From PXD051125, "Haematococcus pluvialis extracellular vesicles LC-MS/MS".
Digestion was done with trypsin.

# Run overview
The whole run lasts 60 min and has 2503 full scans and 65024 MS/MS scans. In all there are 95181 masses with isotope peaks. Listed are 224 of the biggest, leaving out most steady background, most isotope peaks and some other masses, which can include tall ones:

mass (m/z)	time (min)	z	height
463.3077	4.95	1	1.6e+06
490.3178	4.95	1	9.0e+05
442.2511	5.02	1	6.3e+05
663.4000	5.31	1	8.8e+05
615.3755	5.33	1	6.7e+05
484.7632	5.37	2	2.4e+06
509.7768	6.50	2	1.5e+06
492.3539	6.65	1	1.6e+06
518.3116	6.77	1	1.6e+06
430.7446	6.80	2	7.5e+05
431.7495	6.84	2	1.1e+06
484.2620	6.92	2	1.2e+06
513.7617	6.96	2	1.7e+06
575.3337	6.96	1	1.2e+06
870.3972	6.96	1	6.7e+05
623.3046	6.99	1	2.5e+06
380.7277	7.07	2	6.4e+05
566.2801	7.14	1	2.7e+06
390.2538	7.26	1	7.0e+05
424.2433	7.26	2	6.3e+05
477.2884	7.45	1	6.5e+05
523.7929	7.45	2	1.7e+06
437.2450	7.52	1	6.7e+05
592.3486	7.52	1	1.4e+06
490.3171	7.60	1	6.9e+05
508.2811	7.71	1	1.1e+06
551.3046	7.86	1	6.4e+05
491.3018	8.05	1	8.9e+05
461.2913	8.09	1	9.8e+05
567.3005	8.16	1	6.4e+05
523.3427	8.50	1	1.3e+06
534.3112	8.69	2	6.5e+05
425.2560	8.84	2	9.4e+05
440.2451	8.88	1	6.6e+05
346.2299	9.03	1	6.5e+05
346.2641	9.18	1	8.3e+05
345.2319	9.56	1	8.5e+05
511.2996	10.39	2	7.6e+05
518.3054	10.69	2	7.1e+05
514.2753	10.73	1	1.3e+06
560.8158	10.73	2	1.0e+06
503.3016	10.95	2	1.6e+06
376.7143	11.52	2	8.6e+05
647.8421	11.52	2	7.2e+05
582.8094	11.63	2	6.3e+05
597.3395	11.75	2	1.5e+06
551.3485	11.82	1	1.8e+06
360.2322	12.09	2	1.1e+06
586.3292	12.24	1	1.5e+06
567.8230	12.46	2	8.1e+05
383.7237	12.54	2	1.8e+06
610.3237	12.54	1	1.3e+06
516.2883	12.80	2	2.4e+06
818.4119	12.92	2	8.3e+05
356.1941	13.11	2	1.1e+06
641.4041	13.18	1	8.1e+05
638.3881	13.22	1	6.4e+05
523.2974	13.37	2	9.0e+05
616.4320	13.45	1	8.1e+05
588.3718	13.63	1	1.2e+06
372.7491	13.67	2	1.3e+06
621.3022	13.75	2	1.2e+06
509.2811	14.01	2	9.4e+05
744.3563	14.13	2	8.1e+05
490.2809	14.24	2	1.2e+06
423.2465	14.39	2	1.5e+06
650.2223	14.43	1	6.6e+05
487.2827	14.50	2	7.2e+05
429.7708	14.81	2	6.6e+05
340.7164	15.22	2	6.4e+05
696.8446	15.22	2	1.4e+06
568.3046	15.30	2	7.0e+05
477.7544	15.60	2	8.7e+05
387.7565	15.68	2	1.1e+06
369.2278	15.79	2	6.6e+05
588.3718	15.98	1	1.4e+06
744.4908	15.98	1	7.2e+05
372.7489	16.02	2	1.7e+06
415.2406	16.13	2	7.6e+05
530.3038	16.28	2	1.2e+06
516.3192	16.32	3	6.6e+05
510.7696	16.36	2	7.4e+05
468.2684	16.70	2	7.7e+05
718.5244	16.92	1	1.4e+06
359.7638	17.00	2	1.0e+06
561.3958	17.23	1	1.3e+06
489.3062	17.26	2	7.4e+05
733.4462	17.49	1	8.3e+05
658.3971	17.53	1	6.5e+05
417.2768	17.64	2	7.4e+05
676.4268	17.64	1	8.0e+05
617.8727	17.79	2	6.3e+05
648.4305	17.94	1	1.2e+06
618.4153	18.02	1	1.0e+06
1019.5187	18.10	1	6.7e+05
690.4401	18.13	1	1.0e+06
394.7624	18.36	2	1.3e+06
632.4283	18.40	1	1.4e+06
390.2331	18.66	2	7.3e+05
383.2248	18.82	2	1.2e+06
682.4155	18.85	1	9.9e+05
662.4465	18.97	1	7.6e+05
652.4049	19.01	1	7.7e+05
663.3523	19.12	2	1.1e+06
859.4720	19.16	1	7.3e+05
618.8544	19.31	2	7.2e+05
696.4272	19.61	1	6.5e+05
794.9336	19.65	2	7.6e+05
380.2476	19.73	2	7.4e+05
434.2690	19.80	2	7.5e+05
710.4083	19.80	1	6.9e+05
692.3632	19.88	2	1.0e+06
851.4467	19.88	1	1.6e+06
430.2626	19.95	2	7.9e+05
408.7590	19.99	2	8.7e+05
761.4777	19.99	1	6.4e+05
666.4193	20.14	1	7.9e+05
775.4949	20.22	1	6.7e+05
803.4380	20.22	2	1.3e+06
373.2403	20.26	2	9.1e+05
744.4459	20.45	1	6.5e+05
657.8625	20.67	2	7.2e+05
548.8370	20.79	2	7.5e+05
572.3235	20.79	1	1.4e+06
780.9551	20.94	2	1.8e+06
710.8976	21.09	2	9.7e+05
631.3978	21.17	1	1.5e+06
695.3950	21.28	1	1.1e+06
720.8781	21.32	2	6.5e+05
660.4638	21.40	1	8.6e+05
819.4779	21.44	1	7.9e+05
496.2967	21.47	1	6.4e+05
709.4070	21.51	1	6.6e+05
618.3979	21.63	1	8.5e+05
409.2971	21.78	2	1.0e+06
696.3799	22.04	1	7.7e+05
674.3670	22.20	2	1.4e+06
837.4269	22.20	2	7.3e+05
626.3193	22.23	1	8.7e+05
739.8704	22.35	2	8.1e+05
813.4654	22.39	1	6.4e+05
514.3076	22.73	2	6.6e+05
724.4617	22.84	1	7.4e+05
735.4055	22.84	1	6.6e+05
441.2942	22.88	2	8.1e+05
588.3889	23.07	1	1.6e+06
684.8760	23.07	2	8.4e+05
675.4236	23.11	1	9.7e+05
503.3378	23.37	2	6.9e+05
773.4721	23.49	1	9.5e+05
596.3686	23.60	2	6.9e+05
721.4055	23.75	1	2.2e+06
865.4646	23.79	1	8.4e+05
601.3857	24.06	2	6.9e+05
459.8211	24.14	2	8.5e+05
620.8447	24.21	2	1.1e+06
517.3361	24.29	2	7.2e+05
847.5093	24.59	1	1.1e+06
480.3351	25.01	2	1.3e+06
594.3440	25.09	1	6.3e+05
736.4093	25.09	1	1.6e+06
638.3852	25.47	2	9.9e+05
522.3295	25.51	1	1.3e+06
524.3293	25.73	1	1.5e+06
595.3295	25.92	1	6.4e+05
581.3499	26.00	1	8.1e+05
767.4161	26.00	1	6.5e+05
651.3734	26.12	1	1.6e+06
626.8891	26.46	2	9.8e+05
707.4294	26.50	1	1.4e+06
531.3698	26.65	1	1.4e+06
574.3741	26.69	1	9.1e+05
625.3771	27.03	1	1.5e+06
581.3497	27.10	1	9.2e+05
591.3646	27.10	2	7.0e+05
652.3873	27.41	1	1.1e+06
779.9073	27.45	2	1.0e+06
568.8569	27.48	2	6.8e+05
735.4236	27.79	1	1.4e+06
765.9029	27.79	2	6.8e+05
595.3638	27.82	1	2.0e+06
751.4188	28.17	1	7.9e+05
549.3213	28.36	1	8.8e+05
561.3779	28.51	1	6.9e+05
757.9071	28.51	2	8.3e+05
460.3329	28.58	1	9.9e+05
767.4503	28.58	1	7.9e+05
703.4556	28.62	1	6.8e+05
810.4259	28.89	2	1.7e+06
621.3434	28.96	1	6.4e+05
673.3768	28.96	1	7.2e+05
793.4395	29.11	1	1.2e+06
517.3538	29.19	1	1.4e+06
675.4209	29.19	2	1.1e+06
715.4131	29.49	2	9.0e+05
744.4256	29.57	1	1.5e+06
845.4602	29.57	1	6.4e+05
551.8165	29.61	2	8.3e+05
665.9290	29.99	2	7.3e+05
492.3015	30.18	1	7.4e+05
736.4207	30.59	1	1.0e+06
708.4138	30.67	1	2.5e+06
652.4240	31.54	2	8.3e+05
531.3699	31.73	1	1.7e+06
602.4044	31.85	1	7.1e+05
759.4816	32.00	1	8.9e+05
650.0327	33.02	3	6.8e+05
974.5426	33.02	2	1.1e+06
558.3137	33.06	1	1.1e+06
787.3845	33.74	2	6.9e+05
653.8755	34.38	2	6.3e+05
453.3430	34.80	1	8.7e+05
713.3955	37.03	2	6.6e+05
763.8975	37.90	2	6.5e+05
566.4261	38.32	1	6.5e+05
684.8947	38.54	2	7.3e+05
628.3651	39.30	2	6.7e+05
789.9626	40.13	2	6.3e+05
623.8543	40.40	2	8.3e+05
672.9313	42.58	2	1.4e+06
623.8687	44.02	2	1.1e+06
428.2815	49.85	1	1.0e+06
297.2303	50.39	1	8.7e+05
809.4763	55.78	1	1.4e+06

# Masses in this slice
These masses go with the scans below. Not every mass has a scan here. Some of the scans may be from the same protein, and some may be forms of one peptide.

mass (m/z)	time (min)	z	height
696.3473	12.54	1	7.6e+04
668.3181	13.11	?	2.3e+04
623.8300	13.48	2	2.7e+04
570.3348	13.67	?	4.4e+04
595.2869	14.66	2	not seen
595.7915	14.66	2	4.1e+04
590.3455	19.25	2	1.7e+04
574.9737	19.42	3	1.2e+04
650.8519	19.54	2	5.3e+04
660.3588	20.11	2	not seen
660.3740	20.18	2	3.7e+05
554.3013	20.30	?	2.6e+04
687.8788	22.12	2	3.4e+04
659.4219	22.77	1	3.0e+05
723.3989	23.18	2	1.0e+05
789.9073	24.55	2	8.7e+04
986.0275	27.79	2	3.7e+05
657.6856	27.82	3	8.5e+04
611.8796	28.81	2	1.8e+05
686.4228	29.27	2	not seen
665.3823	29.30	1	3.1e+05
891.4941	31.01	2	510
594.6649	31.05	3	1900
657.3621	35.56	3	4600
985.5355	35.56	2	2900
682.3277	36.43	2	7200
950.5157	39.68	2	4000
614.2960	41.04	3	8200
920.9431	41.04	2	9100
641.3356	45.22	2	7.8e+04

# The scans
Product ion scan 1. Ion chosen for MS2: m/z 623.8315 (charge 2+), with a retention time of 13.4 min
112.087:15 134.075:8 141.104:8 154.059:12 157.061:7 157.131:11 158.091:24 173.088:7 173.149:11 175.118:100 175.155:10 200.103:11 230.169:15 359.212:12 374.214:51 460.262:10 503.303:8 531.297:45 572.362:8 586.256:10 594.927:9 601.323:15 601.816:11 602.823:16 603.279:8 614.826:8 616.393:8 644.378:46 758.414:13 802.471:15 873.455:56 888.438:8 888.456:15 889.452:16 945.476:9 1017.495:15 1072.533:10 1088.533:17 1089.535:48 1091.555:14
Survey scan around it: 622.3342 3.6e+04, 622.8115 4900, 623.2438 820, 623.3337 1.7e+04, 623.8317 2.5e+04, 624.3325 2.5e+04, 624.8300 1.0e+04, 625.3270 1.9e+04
Leading candidate: [TMT6plex]-ETALNDAQR [99%]
Protein: tRNA-splicing endonuclease positive effector (HaLaN_15055, A0A699Z7Z1, Haematococcus lacustris)
Annotated peaks: 112.087 imm R-NH3, 158.091 y1-NH3, 175.118 y1, 200.103 int AQ, 230.169 cleaved tag, 359.212 b1, 374.214 y3, 460.262 b2, 503.303 a3, 531.297 b3, 586.256 y5-NH3, 603.279 y5, 614.826 p-H2O++, 644.378 b4, 758.414 b5, 873.455 b6, 888.456 y8, 889.452 y8 M+1, 1072.533 b8

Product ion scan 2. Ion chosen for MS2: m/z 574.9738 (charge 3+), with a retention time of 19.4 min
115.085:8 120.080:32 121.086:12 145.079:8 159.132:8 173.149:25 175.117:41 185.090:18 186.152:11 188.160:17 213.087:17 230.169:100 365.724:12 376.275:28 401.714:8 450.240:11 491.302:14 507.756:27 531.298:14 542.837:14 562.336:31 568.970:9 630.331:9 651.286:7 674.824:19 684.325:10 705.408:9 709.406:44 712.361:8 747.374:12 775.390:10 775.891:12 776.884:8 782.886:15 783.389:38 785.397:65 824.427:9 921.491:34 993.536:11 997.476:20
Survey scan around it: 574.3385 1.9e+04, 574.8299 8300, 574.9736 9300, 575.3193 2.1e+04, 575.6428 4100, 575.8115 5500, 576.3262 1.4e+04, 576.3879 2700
Leading candidate: [TMT6plex]-ATERDPDFADK[TMT6plex] [99%]
Protein: Rhodanese domain-containing protein (HaLaN_19029, A0A699ZSG3, Haematococcus lacustris)
Annotated peaks: 120.080 imm F, 185.090 int DP-CO, 213.087 int DP, 230.169 cleaved tag, 376.275 y1, 401.714 b5++, 450.240 b6++, 491.302 y2, 507.756 b7++, 531.298 b3, 562.336 y3, 568.970 p-H2O+++, 709.406 y4, 785.397 b5-NH3, 824.427 y5, 921.491 y6, 997.476 b7-NH3

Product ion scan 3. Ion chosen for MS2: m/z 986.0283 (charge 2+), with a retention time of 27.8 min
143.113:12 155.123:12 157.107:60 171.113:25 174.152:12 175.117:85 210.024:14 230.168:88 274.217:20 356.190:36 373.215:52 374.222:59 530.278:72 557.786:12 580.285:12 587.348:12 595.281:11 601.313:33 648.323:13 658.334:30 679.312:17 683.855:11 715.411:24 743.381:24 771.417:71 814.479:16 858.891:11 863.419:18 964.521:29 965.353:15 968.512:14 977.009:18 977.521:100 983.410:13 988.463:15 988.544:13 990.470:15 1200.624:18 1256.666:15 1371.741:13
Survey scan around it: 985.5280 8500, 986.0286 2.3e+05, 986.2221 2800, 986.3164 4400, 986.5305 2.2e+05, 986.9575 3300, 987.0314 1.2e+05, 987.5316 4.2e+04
Leading candidate: [TMT6plex]-DNAAGLTNNGVGATIPTR [99%]
Protein: Uncharacterized protein (HaLaN_07978, A0A699Z085, Haematococcus lacustris)
Annotated peaks: 157.107 y1-H2O, 171.113 int GL, 175.117 y1, 230.168 cleaved tag, 356.190 y3-NH3, 373.215 y3, 530.278 b3, 587.348 y5, 601.313 b4, 658.334 b5, 715.411 y7, 771.417 b6, 814.479 y8, 968.512 b8-H2O, 977.009 p-H2O++, 977.521 p-NH3++, 1200.624 y12, 1256.666 b11

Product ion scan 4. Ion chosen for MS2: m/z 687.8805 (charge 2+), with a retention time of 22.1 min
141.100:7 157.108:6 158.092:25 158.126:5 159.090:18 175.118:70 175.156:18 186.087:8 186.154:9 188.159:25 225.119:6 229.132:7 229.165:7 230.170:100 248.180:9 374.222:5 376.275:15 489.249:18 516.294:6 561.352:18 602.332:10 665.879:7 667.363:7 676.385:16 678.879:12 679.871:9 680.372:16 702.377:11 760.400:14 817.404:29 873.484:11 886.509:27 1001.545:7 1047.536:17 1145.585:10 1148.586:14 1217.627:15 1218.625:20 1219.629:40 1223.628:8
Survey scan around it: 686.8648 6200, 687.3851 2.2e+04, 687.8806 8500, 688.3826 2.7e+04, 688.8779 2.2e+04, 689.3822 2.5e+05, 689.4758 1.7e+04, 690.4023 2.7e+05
Leading candidate: [TMT6plex]-GSDLGTLQGAAR [99%]
Protein: Uncharacterized protein (HaLaN_07978, A0A699Z085, Haematococcus lacustris)
Annotated peaks: 157.108 y1-H2O, 158.092 y1-NH3, 175.118 y1, 229.132 y2-NH3, 230.170 cleaved tag, 374.222 b2, 489.249 b3, 602.332 b4, 678.879 p-H2O++, 760.400 b6, 873.484 b7, 886.509 y9, 1001.545 b8

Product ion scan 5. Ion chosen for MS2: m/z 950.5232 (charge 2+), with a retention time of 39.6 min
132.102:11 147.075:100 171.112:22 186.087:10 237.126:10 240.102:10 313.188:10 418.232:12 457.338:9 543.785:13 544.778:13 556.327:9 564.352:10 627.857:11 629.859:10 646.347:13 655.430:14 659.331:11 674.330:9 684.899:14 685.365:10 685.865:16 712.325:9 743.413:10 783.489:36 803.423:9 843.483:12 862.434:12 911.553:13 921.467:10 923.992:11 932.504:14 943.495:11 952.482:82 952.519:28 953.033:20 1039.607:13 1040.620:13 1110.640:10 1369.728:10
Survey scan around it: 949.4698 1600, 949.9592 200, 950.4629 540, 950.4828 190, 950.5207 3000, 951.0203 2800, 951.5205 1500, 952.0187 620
Leading candidate: [TMT6plex]-ALLQQQQAGSDLGTLQ [99%]
Protein: Uncharacterized protein (HaLaN_07978, A0A699Z085, Haematococcus lacustris)
Annotated peaks: 147.075 y1, 418.232 y4, 646.347 y6, 655.430 b4, 783.489 b5, 911.553 b6, 1039.607 b7, 1110.640 b8, 1369.728 b11

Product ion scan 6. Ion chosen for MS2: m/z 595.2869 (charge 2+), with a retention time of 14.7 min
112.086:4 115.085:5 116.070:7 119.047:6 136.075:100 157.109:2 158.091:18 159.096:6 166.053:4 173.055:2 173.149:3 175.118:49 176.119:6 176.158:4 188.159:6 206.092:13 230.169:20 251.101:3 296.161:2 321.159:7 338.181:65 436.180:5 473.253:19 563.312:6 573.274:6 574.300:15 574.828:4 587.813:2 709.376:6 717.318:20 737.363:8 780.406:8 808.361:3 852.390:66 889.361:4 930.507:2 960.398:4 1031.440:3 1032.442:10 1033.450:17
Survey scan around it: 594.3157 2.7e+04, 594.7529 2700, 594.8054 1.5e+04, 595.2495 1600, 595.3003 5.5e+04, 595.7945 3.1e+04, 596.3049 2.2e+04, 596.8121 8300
Leading candidate: [TMT6plex]-AGDTYDYR [99%]
Protein: BBS4 protein (HaLaN_08810, A0A699YTS2, Haematococcus lacustris)
Annotated peaks: 112.086 imm R-NH3, 136.075 imm Y, 157.109 y1-H2O, 158.091 y1-NH3, 159.096 y1-NH3 M+1, 173.055 int GD, 175.118 y1, 176.119 y1 M+1, 230.169 cleaved tag, 338.181 y2, 436.180 y3-NH3, 473.253 b3, 574.300 b4, 717.318 y5, 737.363 b5, 852.390 b6, 889.361 y7

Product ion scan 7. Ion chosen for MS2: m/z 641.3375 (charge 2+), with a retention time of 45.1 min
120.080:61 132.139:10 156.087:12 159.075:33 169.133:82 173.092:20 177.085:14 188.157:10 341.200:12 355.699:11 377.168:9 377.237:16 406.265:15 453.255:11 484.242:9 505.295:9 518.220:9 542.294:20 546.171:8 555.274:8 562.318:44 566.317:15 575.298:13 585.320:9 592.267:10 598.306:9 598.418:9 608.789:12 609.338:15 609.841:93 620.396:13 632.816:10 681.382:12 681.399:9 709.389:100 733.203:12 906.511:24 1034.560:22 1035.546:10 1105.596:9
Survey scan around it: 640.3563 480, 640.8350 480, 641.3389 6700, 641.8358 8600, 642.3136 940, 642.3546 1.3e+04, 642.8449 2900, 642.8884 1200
Leading candidate: [TMT6plex]-FQGFPVEASA [99%]
Protein: Rhodanese domain-containing protein (HaLaN_19029, A0A699ZSG3, Haematococcus lacustris)
Annotated peaks: 120.080 imm F, 159.075 y2-H2O, 177.085 y2, 377.168 y4, 377.237 b1, 484.242 int PVEAS, 505.295 b2, 555.274 y6-H2O, 562.318 b3, 632.816 p-NH3++, 709.389 b4, 1034.560 b7, 1105.596 b8

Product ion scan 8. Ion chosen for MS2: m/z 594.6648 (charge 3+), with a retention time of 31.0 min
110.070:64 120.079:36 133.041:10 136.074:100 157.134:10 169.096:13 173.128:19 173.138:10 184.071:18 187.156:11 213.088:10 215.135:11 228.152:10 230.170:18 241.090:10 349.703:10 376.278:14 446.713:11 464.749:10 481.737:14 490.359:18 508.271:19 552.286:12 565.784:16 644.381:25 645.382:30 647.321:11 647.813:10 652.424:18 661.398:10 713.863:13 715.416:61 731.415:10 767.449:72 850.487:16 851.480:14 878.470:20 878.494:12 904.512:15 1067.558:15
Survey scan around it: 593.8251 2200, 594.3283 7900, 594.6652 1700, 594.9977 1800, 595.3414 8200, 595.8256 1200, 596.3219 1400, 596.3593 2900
Leading candidate: [TMT6plex]-AETIAYHDYLK[TMT6plex] [99%]
Protein: Obg-like ATPase 1 (HaLaN_05668, A0A699YRK9, Haematococcus lacustris)
Annotated peaks: 110.070 imm H, 136.074 imm Y, 230.170 cleaved tag, 376.278 y1, 508.271 b7++, 565.784 b8++, 644.381 b4, 647.321 b9++, 652.424 y3, 715.416 b5, 767.449 y4, 850.487 a6, 878.494 b6, 904.512 y5, 1067.558 y6

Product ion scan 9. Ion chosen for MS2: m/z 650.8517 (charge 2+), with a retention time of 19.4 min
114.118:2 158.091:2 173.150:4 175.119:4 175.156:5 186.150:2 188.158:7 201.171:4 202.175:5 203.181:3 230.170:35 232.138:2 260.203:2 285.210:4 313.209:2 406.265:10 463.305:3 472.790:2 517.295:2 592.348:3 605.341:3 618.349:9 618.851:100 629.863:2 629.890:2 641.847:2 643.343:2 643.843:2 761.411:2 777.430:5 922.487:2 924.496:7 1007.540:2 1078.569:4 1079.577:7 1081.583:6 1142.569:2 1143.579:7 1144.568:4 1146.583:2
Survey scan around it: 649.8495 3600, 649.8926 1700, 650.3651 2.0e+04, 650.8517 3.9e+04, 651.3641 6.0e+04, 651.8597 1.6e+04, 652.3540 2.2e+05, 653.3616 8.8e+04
Leading candidate: [TMT6plex]-M[Oxidation]FGGAESK[TMT6plex] [90%]
Protein: Piwi domain-containing protein (HaLaN_25062, A0A699ZVZ0, Haematococcus lacustris)
Annotated peaks: 230.170 cleaved tag, 463.305 y2, 517.295 b3-CH4SO, 592.348 y3, 618.851 p-CH4SO++, 641.847 p-H2O++, 777.430 y6, 924.496 y7

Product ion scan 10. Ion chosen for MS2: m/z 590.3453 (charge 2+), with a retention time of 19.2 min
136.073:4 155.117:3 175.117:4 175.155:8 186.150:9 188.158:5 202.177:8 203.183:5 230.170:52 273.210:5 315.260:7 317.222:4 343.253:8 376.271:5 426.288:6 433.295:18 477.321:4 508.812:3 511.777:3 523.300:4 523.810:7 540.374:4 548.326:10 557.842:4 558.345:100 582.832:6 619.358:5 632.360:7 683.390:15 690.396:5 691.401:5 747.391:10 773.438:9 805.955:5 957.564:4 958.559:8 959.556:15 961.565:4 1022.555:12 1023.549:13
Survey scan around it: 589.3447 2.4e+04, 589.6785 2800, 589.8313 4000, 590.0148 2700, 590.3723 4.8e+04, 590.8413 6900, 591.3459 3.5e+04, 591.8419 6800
Leading candidate: [TMT6plex]-LM[Oxidation]AAN[Deamidated]GK[TMT6plex] [99%]
Protein: catalase (HaLaN_23360, A0A699ZRI6, Haematococcus lacustris)
Annotated peaks: 230.170 cleaved tag, 315.260 a1, 343.253 b1, 376.271 y1, 426.288 b2-CH4SO, 433.295 y2, 548.326 y3, 558.345 p-CH4SO++, 619.358 y4, 632.360 b4, 683.390 b5-CH4SO, 690.396 y5, 747.391 b5

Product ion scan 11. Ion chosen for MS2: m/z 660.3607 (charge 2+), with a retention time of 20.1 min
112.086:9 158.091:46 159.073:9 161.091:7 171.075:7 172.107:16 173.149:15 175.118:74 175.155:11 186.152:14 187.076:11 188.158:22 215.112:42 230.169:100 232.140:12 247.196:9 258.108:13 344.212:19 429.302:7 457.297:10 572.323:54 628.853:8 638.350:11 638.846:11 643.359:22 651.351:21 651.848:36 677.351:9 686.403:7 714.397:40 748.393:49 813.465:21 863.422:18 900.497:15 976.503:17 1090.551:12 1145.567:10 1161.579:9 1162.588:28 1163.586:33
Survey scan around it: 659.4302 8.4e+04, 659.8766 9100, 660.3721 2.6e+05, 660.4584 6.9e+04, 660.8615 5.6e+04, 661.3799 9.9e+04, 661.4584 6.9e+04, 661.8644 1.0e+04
Leading candidate: [TMT6plex]-NLDAAVSSTGR [99%]
Protein: Uncharacterized protein (HaLaN_19768, A0A699ZRK0, Haematococcus lacustris)
Annotated peaks: 112.086 imm R-NH3, 158.091 y1-NH3, 175.118 y1, 215.112 y2-NH3, 230.169 cleaved tag, 232.140 y2, 258.108 int DAA, 344.212 b1, 429.302 a2, 457.297 b2, 572.323 b3, 643.359 b4, 651.351 p-H2O++, 651.848 p-NH3++, 677.351 y7, 686.403 a5, 714.397 b5, 748.393 y8, 813.465 b6, 863.422 y9, 900.497 b7, 976.503 y10

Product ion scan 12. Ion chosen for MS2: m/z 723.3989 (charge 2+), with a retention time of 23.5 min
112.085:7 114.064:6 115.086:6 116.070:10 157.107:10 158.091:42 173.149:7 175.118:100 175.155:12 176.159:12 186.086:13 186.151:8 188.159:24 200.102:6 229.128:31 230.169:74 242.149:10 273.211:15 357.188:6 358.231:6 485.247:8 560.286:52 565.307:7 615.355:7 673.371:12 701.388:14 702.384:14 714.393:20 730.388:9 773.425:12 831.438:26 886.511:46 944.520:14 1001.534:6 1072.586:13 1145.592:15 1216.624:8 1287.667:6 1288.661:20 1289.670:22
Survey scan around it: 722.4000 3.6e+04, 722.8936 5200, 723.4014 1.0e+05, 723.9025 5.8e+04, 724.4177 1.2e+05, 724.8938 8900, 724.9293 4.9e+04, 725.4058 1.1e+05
Relative to scan 4, the neutral mass is about 71.04 Da heavier. The peaks in common include that scan's y1 and y9. Shifted by that mass: that scan's b3 to 560.286 (b4 here), b4 to 673.371 (b5 here), b6 to 831.438 (b7 here), b7 to 944.520 (b8 here), b8 to 1072.586 (b9 here).
Leading candidate: [TMT6plex]-AGSDLGTLQGAAR [99%]
Protein: Uncharacterized protein (HaLaN_07978, A0A699Z085, Haematococcus lacustris)
Annotated peaks: 112.085 imm R-NH3, 157.107 y1-H2O, 158.091 y1-NH3, 175.118 y1, 186.086 int QG, 200.102 int GAA, 229.128 y2-NH3, 230.169 cleaved tag, 242.149 int LQ, 273.211 a1, 357.188 y4-NH3, 358.231 b2, 485.247 y5-NH3, 560.286 b4, 615.355 y6, 673.371 b5, 714.393 p-H2O++, 730.388 b6, 773.425 y8, 831.438 b7, 886.511 y9, 944.520 b8, 1001.534 y10, 1072.586 b9, 1145.592 y12

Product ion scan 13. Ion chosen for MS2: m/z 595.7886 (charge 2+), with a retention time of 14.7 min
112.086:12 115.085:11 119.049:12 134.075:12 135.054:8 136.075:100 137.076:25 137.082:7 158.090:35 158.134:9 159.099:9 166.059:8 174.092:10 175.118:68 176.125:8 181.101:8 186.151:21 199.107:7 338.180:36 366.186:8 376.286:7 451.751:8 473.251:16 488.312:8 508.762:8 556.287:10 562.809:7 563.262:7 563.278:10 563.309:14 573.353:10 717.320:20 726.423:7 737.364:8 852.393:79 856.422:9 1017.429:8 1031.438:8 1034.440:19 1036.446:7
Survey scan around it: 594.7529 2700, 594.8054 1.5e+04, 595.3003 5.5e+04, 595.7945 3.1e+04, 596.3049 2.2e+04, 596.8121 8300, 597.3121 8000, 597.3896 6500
Leading candidate: [TMT6plex]-AGDTYDYR picked at isotope +1 [90%]
Protein: BBS4 protein (HaLaN_08810, A0A699YTS2, Haematococcus lacustris)
Annotated peaks: 112.086 imm R-NH3, 136.075 imm Y, 158.090 y1-NH3, 175.118 y1, 338.180 y2, 473.251 b3, 556.287 b4-H2O, 717.320 y5, 737.364 b5, 852.393 b6

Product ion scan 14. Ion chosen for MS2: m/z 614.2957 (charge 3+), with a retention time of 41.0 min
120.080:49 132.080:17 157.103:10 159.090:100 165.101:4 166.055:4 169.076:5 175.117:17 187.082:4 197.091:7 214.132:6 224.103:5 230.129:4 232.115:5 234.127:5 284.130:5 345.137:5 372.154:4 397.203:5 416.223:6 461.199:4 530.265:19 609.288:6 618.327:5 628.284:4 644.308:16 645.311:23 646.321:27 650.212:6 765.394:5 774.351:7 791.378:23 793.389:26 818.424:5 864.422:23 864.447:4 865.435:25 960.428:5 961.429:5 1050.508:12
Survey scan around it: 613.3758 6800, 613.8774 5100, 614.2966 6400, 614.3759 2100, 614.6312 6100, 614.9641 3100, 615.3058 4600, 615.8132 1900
Leading candidate: [TMT6plex]-ETGEFAWFNGGPSGR [99%]
Protein: Uncharacterized protein (HaLaN_13910, A0A699Z405, Haematococcus lacustris)
Annotated peaks: 120.080 imm F, 159.090 imm W, 175.117 y1, 416.223 y4, 530.265 y6, 618.327 a4, 644.308 y7, 646.321 b4, 765.394 a5, 774.351 y8-NH3, 791.378 y8, 793.389 b5, 864.422 b6, 960.428 y9-NH3, 961.429 y9-NH3 M+1, 1050.508 b7

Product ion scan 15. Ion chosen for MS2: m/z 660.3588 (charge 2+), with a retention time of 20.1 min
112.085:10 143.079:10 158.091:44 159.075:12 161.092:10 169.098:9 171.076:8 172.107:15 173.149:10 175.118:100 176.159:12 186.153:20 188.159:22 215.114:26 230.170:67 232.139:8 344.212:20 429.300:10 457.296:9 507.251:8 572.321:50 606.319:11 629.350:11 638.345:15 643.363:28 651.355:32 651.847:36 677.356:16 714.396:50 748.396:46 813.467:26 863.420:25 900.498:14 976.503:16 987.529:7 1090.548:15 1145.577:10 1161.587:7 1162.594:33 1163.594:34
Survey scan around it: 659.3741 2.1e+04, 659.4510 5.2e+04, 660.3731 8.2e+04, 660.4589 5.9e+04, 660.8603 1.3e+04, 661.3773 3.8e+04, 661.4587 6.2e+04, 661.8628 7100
The same precursor as scan 11 and at about the same time. The peaks in common include that scan's b6, b7, y1, y2, y7, y8, y9 and y10.
Leading candidate: [TMT6plex]-NLDAAVSSTGR [99%]
Protein: Uncharacterized protein (HaLaN_19768, A0A699ZRK0, Haematococcus lacustris)
Annotated peaks: 112.085 imm R-NH3, 143.079 int AA, 158.091 y1-NH3, 159.075 int TG, 175.118 y1, 215.114 y2-NH3, 230.170 cleaved tag, 232.139 y2, 344.212 b1, 429.300 a2, 457.296 b2, 507.251 y5, 572.321 b3, 606.319 y6, 643.363 b4, 651.355 p-H2O++, 651.847 p-NH3++, 677.356 y7, 714.396 b5, 748.396 y8, 813.467 b6, 863.420 y9, 900.498 b7, 976.503 y10, 987.529 b8

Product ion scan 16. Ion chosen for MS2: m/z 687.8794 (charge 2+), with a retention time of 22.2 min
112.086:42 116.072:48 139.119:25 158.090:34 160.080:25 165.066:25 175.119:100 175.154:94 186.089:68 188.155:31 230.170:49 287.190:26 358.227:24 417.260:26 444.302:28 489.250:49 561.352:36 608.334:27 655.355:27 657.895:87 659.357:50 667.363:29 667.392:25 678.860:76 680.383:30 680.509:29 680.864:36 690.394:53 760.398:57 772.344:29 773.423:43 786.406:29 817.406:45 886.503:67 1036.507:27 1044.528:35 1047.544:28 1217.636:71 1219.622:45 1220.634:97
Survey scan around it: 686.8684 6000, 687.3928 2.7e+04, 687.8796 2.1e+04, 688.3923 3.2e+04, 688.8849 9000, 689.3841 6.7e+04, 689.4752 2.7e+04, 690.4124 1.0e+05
Same precursor as scan 4 and at about the same time. Shared peaks include that scan's b3, b6, y1 and y9.
Leading candidate: [TMT6plex]-GSDLGTLQGAAR [99%]
Protein: Uncharacterized protein (HaLaN_07978, A0A699Z085, Haematococcus lacustris)
Annotated peaks: 112.086 imm R-NH3, 158.090 y1-NH3, 175.119 y1, 230.170 cleaved tag, 287.190 b1, 489.250 b3, 659.357 b5, 760.398 b6, 773.423 y8, 886.503 y9

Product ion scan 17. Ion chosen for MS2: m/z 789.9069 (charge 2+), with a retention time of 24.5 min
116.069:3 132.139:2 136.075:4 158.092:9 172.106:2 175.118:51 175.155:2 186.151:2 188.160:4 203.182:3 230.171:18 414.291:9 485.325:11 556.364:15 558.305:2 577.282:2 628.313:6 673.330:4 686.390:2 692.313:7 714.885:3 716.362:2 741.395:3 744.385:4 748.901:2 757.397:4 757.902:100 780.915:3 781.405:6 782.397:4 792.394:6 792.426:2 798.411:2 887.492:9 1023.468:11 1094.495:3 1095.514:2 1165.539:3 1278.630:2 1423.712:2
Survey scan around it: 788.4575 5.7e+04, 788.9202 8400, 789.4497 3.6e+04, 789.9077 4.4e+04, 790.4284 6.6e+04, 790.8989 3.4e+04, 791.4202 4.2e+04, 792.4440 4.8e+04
Leading candidate: [TMT6plex]-ALAAPGC[Carbamidomethyl]SGVQYR [50%]
Protein: Uncharacterized protein (HaLaN_19768, A0A699ZRK0, Haematococcus lacustris), if the peptide is right
Annotated peaks: 136.075 imm Y, 158.092 y1-NH3, 175.118 y1, 230.171 cleaved tag, 414.291 b2, 485.325 b3, 556.364 b4, 780.915 p-H2O++, 781.405 p-NH3++, 1023.468 y9, 1094.495 y10, 1165.539 y11, 1278.630 y12

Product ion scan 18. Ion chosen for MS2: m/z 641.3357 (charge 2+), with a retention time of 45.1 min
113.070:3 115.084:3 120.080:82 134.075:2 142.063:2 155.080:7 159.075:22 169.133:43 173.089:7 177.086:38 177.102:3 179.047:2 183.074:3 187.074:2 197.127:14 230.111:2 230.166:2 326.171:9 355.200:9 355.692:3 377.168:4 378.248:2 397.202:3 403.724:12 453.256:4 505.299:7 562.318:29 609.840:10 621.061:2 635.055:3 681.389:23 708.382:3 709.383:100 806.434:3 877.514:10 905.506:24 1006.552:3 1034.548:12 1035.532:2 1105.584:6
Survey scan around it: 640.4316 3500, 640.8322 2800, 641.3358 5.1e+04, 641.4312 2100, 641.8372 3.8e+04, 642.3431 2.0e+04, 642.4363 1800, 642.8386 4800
Same precursor as scan 7 and at about the same time. The peaks in common include scan 7's b2, b3, b4, b7, b8, y2 and y4.
Leading candidate: [TMT6plex]-FQGFPVEASA [99%]
Protein: Rhodanese domain-containing protein (HaLaN_19029, A0A699ZSG3, Haematococcus lacustris)
Annotated peaks: 120.080 imm F, 159.075 y2-H2O, 169.133 int PV-CO, 177.086 y2, 197.127 int PV, 230.111 y3-H2O, 326.171 int PVE, 377.168 y4, 505.299 b2, 562.318 b3, 681.389 a4, 709.383 b4, 806.434 b5, 877.514 a6, 905.506 b6, 1006.552 a7, 1034.548 b7, 1105.584 b8

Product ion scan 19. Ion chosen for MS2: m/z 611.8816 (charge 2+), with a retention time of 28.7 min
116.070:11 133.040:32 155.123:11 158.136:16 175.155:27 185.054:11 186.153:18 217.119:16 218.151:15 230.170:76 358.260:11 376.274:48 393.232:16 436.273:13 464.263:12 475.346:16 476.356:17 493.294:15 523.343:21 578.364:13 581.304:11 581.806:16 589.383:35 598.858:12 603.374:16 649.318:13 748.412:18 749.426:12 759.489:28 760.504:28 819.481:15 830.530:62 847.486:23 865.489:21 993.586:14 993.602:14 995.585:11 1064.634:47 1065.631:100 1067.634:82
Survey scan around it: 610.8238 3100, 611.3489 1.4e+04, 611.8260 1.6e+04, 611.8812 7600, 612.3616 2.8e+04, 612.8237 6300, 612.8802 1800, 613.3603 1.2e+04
Leading candidate: [TMT6plex]-YAGINVK[TMT6plex] [60%]
Protein: T-complex protein 1 subunit delta (HaLaN_18223, A0A699ZRH1, Haematococcus lacustris), if the peptide is right
Annotated peaks: 230.170 cleaved tag, 376.274 y1, 393.232 b1, 436.273 a2, 464.263 b2, 475.346 y2, 493.294 a3, 589.383 y3, 603.374 p-NH3++, 748.412 b5, 759.489 y5, 830.530 y6, 847.486 b6

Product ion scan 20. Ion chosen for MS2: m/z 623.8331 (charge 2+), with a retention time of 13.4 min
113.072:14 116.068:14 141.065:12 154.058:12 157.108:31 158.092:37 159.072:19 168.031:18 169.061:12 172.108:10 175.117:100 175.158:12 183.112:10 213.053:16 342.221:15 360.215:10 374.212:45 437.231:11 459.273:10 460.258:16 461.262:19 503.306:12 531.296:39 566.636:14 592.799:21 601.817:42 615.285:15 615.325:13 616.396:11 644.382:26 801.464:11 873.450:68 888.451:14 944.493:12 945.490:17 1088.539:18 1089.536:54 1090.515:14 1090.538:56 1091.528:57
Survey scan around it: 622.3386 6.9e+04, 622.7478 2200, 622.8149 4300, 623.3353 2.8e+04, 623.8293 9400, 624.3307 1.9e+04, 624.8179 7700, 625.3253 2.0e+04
Same precursor as scan 1 and at about the same time. The peaks in common include scan 1's b2, b3, b4, b6, y1, y3 and y8.
Leading candidate: [TMT6plex]-ETALNDAQR [99%]
Protein: tRNA-splicing endonuclease positive effector (HaLaN_15055, A0A699Z7Z1, Haematococcus lacustris)
Annotated peaks: 157.108 y1-H2O, 158.092 y1-NH3, 175.117 y1, 374.212 y3, 460.258 b2, 503.306 a3, 531.296 b3, 615.325 p-NH3++, 644.382 b4, 873.450 b6, 888.451 y8, 944.493 b7

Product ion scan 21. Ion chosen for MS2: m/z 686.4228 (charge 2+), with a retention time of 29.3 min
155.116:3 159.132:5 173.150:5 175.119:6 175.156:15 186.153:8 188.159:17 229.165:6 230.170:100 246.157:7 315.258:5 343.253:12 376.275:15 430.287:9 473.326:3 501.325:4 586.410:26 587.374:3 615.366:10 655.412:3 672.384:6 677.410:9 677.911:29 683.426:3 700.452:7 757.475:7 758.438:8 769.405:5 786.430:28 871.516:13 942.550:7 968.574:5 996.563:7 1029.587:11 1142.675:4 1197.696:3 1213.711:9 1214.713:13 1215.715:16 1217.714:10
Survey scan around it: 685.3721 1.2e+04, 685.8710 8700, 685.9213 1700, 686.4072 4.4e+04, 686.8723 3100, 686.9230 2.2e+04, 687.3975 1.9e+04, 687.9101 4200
Leading candidate: [TMT6plex]-LSANGNPLK[TMT6plex] [99%]
Protein: Endoplasmic reticulum vesicle transporter C-terminal domain-containing protein (HaLaN_09956, A0A699YXM0, Haematococcus lacustris)
Annotated peaks: 230.170 cleaved tag, 315.258 a1, 343.253 b1, 376.275 y1, 430.287 b2, 473.326 a3, 501.325 b3, 586.410 y3, 615.366 b4, 672.384 b5, 677.410 p-H2O++, 677.911 p-NH3++, 683.426 y4-NH3, 700.452 y4, 757.475 y5, 758.438 a6, 769.405 b6-NH3, 786.430 b6, 871.516 y6, 942.550 y7, 968.574 a8, 996.563 b8, 1029.587 y8

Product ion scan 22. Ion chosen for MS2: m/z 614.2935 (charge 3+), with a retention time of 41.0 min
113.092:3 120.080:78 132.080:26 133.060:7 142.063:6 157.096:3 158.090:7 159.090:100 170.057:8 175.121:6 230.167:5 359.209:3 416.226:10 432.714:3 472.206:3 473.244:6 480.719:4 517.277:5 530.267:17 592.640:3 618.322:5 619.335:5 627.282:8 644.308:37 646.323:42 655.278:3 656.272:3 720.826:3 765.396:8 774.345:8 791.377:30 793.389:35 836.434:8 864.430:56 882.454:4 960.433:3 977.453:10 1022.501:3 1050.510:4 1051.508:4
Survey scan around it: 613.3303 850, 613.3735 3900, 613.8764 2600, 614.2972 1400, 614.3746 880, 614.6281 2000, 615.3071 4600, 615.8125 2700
Same precursor as scan 14 and at about the same time. Recurring here: that scan's b5, b6, b7, y1, y4, y6, y7 and y8.
Leading candidate: [TMT6plex]-ETGEFAWFNGGPSGR [90%]
Protein: Uncharacterized protein (HaLaN_13910, A0A699Z405, Haematococcus lacustris)
Annotated peaks: 120.080 imm F, 158.090 y1-NH3, 159.090 imm W, 175.121 y1, 230.167 cleaved tag, 359.209 b1, 416.226 y4, 473.244 y5, 480.719 y9-NH3++, 517.277 b3, 530.267 y6, 627.282 y7-NH3, 644.308 y7, 646.323 b4, 765.396 a5, 774.345 y8-NH3, 791.377 y8, 793.389 b5, 836.434 a6, 864.430 b6, 960.433 y9-NH3, 977.453 y9, 1050.510 b7, 1051.508 b7 M+1

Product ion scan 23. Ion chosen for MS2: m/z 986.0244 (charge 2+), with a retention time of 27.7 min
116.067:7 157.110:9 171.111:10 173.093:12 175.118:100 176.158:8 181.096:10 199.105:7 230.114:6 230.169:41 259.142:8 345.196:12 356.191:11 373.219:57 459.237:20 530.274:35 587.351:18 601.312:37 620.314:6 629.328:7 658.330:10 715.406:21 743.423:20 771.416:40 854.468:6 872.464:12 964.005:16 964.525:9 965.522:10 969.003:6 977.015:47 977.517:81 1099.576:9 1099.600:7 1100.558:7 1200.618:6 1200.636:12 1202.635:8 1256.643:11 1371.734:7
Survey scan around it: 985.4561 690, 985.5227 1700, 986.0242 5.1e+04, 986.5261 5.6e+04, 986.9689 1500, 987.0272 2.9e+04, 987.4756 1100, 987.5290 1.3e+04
Same precursor as scan 3 and at about the same time. Shared peaks include that scan's b5, b6, b11, y1, y3, y5, y7 and y12.
Leading candidate: [TMT6plex]-DNAAGLTNNGVGATIPTR [99%]
Protein: Uncharacterized protein (HaLaN_07978, A0A699Z085, Haematococcus lacustris)
Annotated peaks: 171.111 int GL, 173.093 int AT, 175.118 y1, 181.096 int PT-H2O, 199.105 int PT, 230.114 int GAT, 230.169 cleaved tag, 259.142 y2-NH3, 345.196 b1, 356.191 y3-NH3, 373.219 y3, 459.237 b2, 530.274 b3, 587.351 y5, 601.312 b4, 658.330 b5, 715.406 y7, 743.423 a6, 771.416 b6, 872.464 b7, 977.015 p-H2O++, 977.517 p-NH3++, 1099.576 y11, 1100.558 b9, 1200.636 y12, 1256.643 b11

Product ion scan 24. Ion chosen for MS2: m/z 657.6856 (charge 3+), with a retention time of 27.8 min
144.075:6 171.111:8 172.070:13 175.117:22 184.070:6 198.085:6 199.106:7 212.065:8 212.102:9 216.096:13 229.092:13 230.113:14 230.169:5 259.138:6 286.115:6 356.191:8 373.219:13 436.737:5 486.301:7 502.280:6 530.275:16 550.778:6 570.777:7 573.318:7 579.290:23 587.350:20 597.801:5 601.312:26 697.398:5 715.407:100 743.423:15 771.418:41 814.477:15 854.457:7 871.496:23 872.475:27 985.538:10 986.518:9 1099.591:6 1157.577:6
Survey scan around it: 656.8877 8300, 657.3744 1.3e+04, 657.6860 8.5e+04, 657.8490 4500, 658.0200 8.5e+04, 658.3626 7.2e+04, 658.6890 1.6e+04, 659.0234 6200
The same neutral mass as scan 23, in a different charge state and at about the same time. Recurring here: scan 23's b4, b6, b7, y1, y3, y5, y7 and y11.
Leading candidate: [TMT6plex]-DNAAGLTNNGVGATIPTR [99%]
Protein: Uncharacterized protein (HaLaN_07978, A0A699Z085, Haematococcus lacustris)
Annotated peaks: 144.075 int NG-CO, 171.111 int GL, 172.070 int NG, 175.117 y1, 198.085 int TN-H2O, 199.106 int PT, 212.102 int GAT-H2O, 216.096 int TN, 229.092 int NN, 230.113 int GAT, 230.169 cleaved tag, 259.138 y2-NH3, 286.115 int NNG, 356.191 y3-NH3, 373.219 y3, 486.301 y4, 502.280 a3, 530.275 b3, 573.318 a4, 587.350 y5, 601.312 b4, 697.398 y7-H2O, 715.407 y7, 743.423 a6, 771.418 b6, 814.477 y8, 854.457 b7-H2O, 871.496 y9, 872.475 b7, 985.538 y10, 986.518 b8, 1099.591 y11, 1157.577 b10

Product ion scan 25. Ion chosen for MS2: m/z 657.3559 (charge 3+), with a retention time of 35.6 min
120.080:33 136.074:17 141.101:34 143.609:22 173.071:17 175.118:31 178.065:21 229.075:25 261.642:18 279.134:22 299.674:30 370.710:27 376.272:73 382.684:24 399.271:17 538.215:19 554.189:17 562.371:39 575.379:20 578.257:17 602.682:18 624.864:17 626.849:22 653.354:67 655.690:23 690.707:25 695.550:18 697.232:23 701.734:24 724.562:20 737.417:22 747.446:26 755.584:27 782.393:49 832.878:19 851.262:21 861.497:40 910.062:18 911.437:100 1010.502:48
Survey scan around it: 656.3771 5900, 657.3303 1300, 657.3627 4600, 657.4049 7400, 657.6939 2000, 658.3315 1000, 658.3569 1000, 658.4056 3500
Leading candidate: [TMT6plex]-M[Oxidation]LYEEVVNGQSVK[TMT6plex] [99%]
Protein: DNA topoisomerase 1 (HaLaN_21508, A0A699ZYN6, Haematococcus lacustris)
Annotated peaks: 136.074 imm Y, 376.272 y1, 562.371 y3, 653.354 b3, 747.446 y5, 782.393 b4, 861.497 y6, 911.437 b5, 1010.502 b6

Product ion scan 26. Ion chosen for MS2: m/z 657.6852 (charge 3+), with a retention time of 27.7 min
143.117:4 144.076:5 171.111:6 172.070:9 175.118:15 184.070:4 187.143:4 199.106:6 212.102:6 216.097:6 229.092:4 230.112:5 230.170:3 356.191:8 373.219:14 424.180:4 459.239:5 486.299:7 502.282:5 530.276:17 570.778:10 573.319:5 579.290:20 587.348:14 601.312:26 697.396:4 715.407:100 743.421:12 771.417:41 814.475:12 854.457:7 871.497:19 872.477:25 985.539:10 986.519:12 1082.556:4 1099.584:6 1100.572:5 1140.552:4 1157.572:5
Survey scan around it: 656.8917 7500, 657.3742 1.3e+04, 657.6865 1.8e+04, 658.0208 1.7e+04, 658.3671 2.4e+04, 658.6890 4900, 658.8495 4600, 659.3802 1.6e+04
Same neutral mass as scan 23, at another charge and at about the same time. Recurring here: that scan's b3, b4, b6, y1, y3, y5, y7 and y11.
Leading candidate: [TMT6plex]-DNAAGLTNNGVGATIPTR [99%]
Protein: Uncharacterized protein (HaLaN_07978, A0A699Z085, Haematococcus lacustris)
Annotated peaks: 143.117 int GL-CO, 144.076 int NG-CO, 171.111 int GL, 172.070 int NG, 175.118 y1, 199.106 int PT, 212.102 int GAT-H2O, 216.097 int TN, 229.092 int NN, 230.112 int GAT, 230.170 cleaved tag, 356.191 y3-NH3, 373.219 y3, 459.239 b2, 486.299 y4, 502.282 a3, 530.276 b3, 573.319 a4, 587.348 y5, 601.312 b4, 697.396 y7-H2O, 715.407 y7, 743.421 a6, 771.417 b6, 814.475 y8, 854.457 b7-H2O, 871.497 y9, 985.539 y10, 1099.584 y11, 1140.552 b10-NH3, 1157.572 b10

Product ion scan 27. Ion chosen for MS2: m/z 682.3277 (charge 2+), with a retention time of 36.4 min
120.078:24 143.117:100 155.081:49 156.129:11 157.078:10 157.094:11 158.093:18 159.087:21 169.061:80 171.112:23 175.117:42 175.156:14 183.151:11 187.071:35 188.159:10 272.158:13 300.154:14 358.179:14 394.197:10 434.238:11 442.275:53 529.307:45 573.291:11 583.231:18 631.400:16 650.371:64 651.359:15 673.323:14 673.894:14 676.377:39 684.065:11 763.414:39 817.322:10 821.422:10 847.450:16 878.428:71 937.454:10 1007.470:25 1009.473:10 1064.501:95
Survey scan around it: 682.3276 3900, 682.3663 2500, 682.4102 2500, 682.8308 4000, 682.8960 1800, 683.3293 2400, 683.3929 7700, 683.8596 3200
Leading candidate: [Acetyl]-SGLGEDSFSPGLR [99%]
Protein: Plasmid-related protein (HaLaN_17975, A0A699ZPG8, Haematococcus lacustris)
Annotated peaks: 120.078 imm F, 143.117 int GL-CO, 155.081 int PG, 158.093 y1-NH3, 169.061 b2-H2O, 171.112 int GL, 175.117 y1, 187.071 b2, 272.158 a3, 300.154 b3, 442.275 y4, 529.307 y5, 583.231 b6-H2O, 673.323 p-H2O++, 676.377 y6, 763.414 y7, 817.322 b8-H2O, 878.428 y8, 1007.470 y9, 1064.501 y10

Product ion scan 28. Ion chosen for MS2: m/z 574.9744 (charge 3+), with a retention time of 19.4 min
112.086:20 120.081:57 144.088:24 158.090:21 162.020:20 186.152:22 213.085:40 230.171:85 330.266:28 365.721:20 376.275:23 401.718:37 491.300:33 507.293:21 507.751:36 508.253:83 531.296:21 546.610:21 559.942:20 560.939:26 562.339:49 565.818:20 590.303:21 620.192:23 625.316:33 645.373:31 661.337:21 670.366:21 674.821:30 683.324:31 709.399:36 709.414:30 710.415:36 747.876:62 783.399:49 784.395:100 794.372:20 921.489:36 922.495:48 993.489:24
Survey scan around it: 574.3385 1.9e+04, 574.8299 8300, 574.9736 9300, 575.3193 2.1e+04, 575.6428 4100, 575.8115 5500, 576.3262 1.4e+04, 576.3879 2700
Same precursor as scan 2 and at about the same time. The peaks in common include scan 2's b3, b5++, b7++, y1, y2, y3, y4 and y6.
Leading candidate: [TMT6plex]-ATERDPDFADK[TMT6plex] [99%]
Protein: Rhodanese domain-containing protein (HaLaN_19029, A0A699ZSG3, Haematococcus lacustris)
Annotated peaks: 112.086 imm R-NH3, 120.081 imm F, 230.171 cleaved tag, 376.275 y1, 401.718 b5++, 491.300 y2, 507.751 b7++, 531.296 b3, 562.339 y3, 661.337 y9++, 670.366 b4-NH3, 709.414 y4, 921.489 y6

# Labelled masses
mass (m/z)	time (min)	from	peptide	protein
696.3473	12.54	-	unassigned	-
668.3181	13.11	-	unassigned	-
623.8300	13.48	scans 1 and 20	[TMT6plex]-ETALNDAQR	tRNA-splicing endonuclease positive effector (A0A699Z7Z1)
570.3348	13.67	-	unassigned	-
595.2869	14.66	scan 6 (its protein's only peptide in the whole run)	[TMT6plex]-AGDTYDYR	BBS4 protein (A0A699YTS2) (rests on one peptide)
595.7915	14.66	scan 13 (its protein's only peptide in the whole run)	[TMT6plex]-AGDTYDYR picked at isotope +1	BBS4 protein (A0A699YTS2) (rests on one peptide)
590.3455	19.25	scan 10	[TMT6plex]-LM[Oxidation]AAN[Deamidated]GK[TMT6plex]	catalase (A0A699ZRI6)
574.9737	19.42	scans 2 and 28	[TMT6plex]-ATERDPDFADK[TMT6plex]	Rhodanese domain-containing protein (A0A699ZSG3)
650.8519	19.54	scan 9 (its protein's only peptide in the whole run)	[TMT6plex]-M[Oxidation]FGGAESK[TMT6plex]	Piwi domain-containing protein (A0A699ZVZ0) (rests on one peptide)
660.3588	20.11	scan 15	[TMT6plex]-NLDAAVSSTGR	Uncharacterized protein (A0A699ZRK0)
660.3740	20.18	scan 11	[TMT6plex]-NLDAAVSSTGR	Uncharacterized protein (A0A699ZRK0)
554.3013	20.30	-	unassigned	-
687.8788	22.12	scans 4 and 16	[TMT6plex]-GSDLGTLQGAAR	Uncharacterized protein (A0A699Z085)
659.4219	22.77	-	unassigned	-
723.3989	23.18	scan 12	[TMT6plex]-AGSDLGTLQGAAR	Uncharacterized protein (A0A699Z085)
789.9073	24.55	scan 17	[TMT6plex]-ALAAPGC[Carbamidomethyl]SGVQYR (only a guess)	Uncharacterized protein (A0A699ZRK0), if the peptide is right
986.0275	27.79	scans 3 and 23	[TMT6plex]-DNAAGLTNNGVGATIPTR	Uncharacterized protein (A0A699Z085)
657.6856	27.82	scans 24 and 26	[TMT6plex]-DNAAGLTNNGVGATIPTR	Uncharacterized protein (A0A699Z085)
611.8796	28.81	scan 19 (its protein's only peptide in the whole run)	[TMT6plex]-YAGINVK[TMT6plex] (uncertain)	T-complex protein 1 subunit delta (A0A699ZRH1), if the peptide is right (rests on one peptide)
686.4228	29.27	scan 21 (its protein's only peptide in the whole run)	[TMT6plex]-LSANGNPLK[TMT6plex]	Endoplasmic reticulum vesicle transporter C-terminal domain-containing protein (A0A699YXM0) (rests on one peptide)
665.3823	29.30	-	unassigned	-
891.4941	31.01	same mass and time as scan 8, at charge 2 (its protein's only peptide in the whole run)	[TMT6plex]-AETIAYHDYLK[TMT6plex]	Obg-like ATPase 1 (A0A699YRK9) (rests on one peptide)
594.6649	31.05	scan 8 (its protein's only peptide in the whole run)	[TMT6plex]-AETIAYHDYLK[TMT6plex]	Obg-like ATPase 1 (A0A699YRK9) (rests on one peptide)
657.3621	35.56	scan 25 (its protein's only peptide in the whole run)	[TMT6plex]-M[Oxidation]LYEEVVNGQSVK[TMT6plex]	DNA topoisomerase 1 (A0A699ZYN6) (rests on one peptide)
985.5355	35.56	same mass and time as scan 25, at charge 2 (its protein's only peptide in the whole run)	[TMT6plex]-M[Oxidation]LYEEVVNGQSVK[TMT6plex]	DNA topoisomerase 1 (A0A699ZYN6) (rests on one peptide)
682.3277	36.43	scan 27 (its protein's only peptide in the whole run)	[Acetyl]-SGLGEDSFSPGLR	Plasmid-related protein (A0A699ZPG8) (rests on one peptide)
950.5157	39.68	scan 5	[TMT6plex]-ALLQQQQAGSDLGTLQ	Uncharacterized protein (A0A699Z085)
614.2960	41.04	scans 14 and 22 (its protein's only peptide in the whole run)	[TMT6plex]-ETGEFAWFNGGPSGR	Uncharacterized protein (A0A699Z405) (rests on one peptide)
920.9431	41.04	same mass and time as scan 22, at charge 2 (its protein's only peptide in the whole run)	[TMT6plex]-ETGEFAWFNGGPSGR	Uncharacterized protein (A0A699Z405) (rests on one peptide)
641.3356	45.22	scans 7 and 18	[TMT6plex]-FQGFPVEASA	Rhodanese domain-containing protein (A0A699ZSG3)

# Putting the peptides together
- Scans 2, 7, 18 and 28: 2 peptides of Rhodanese domain-containing protein (HaLaN_19029, A0A699ZSG3, Haematococcus lacustris). These scans cover residues 193-203 and 281-290 of its 290 residues.
- Scans 3, 4, 5, 12, 16, 23, 24 and 26: 4 peptides of Uncharacterized protein (HaLaN_07978, A0A699Z085, Haematococcus lacustris). These scans cover residues 126-145 and 260-277 of its 347 residues.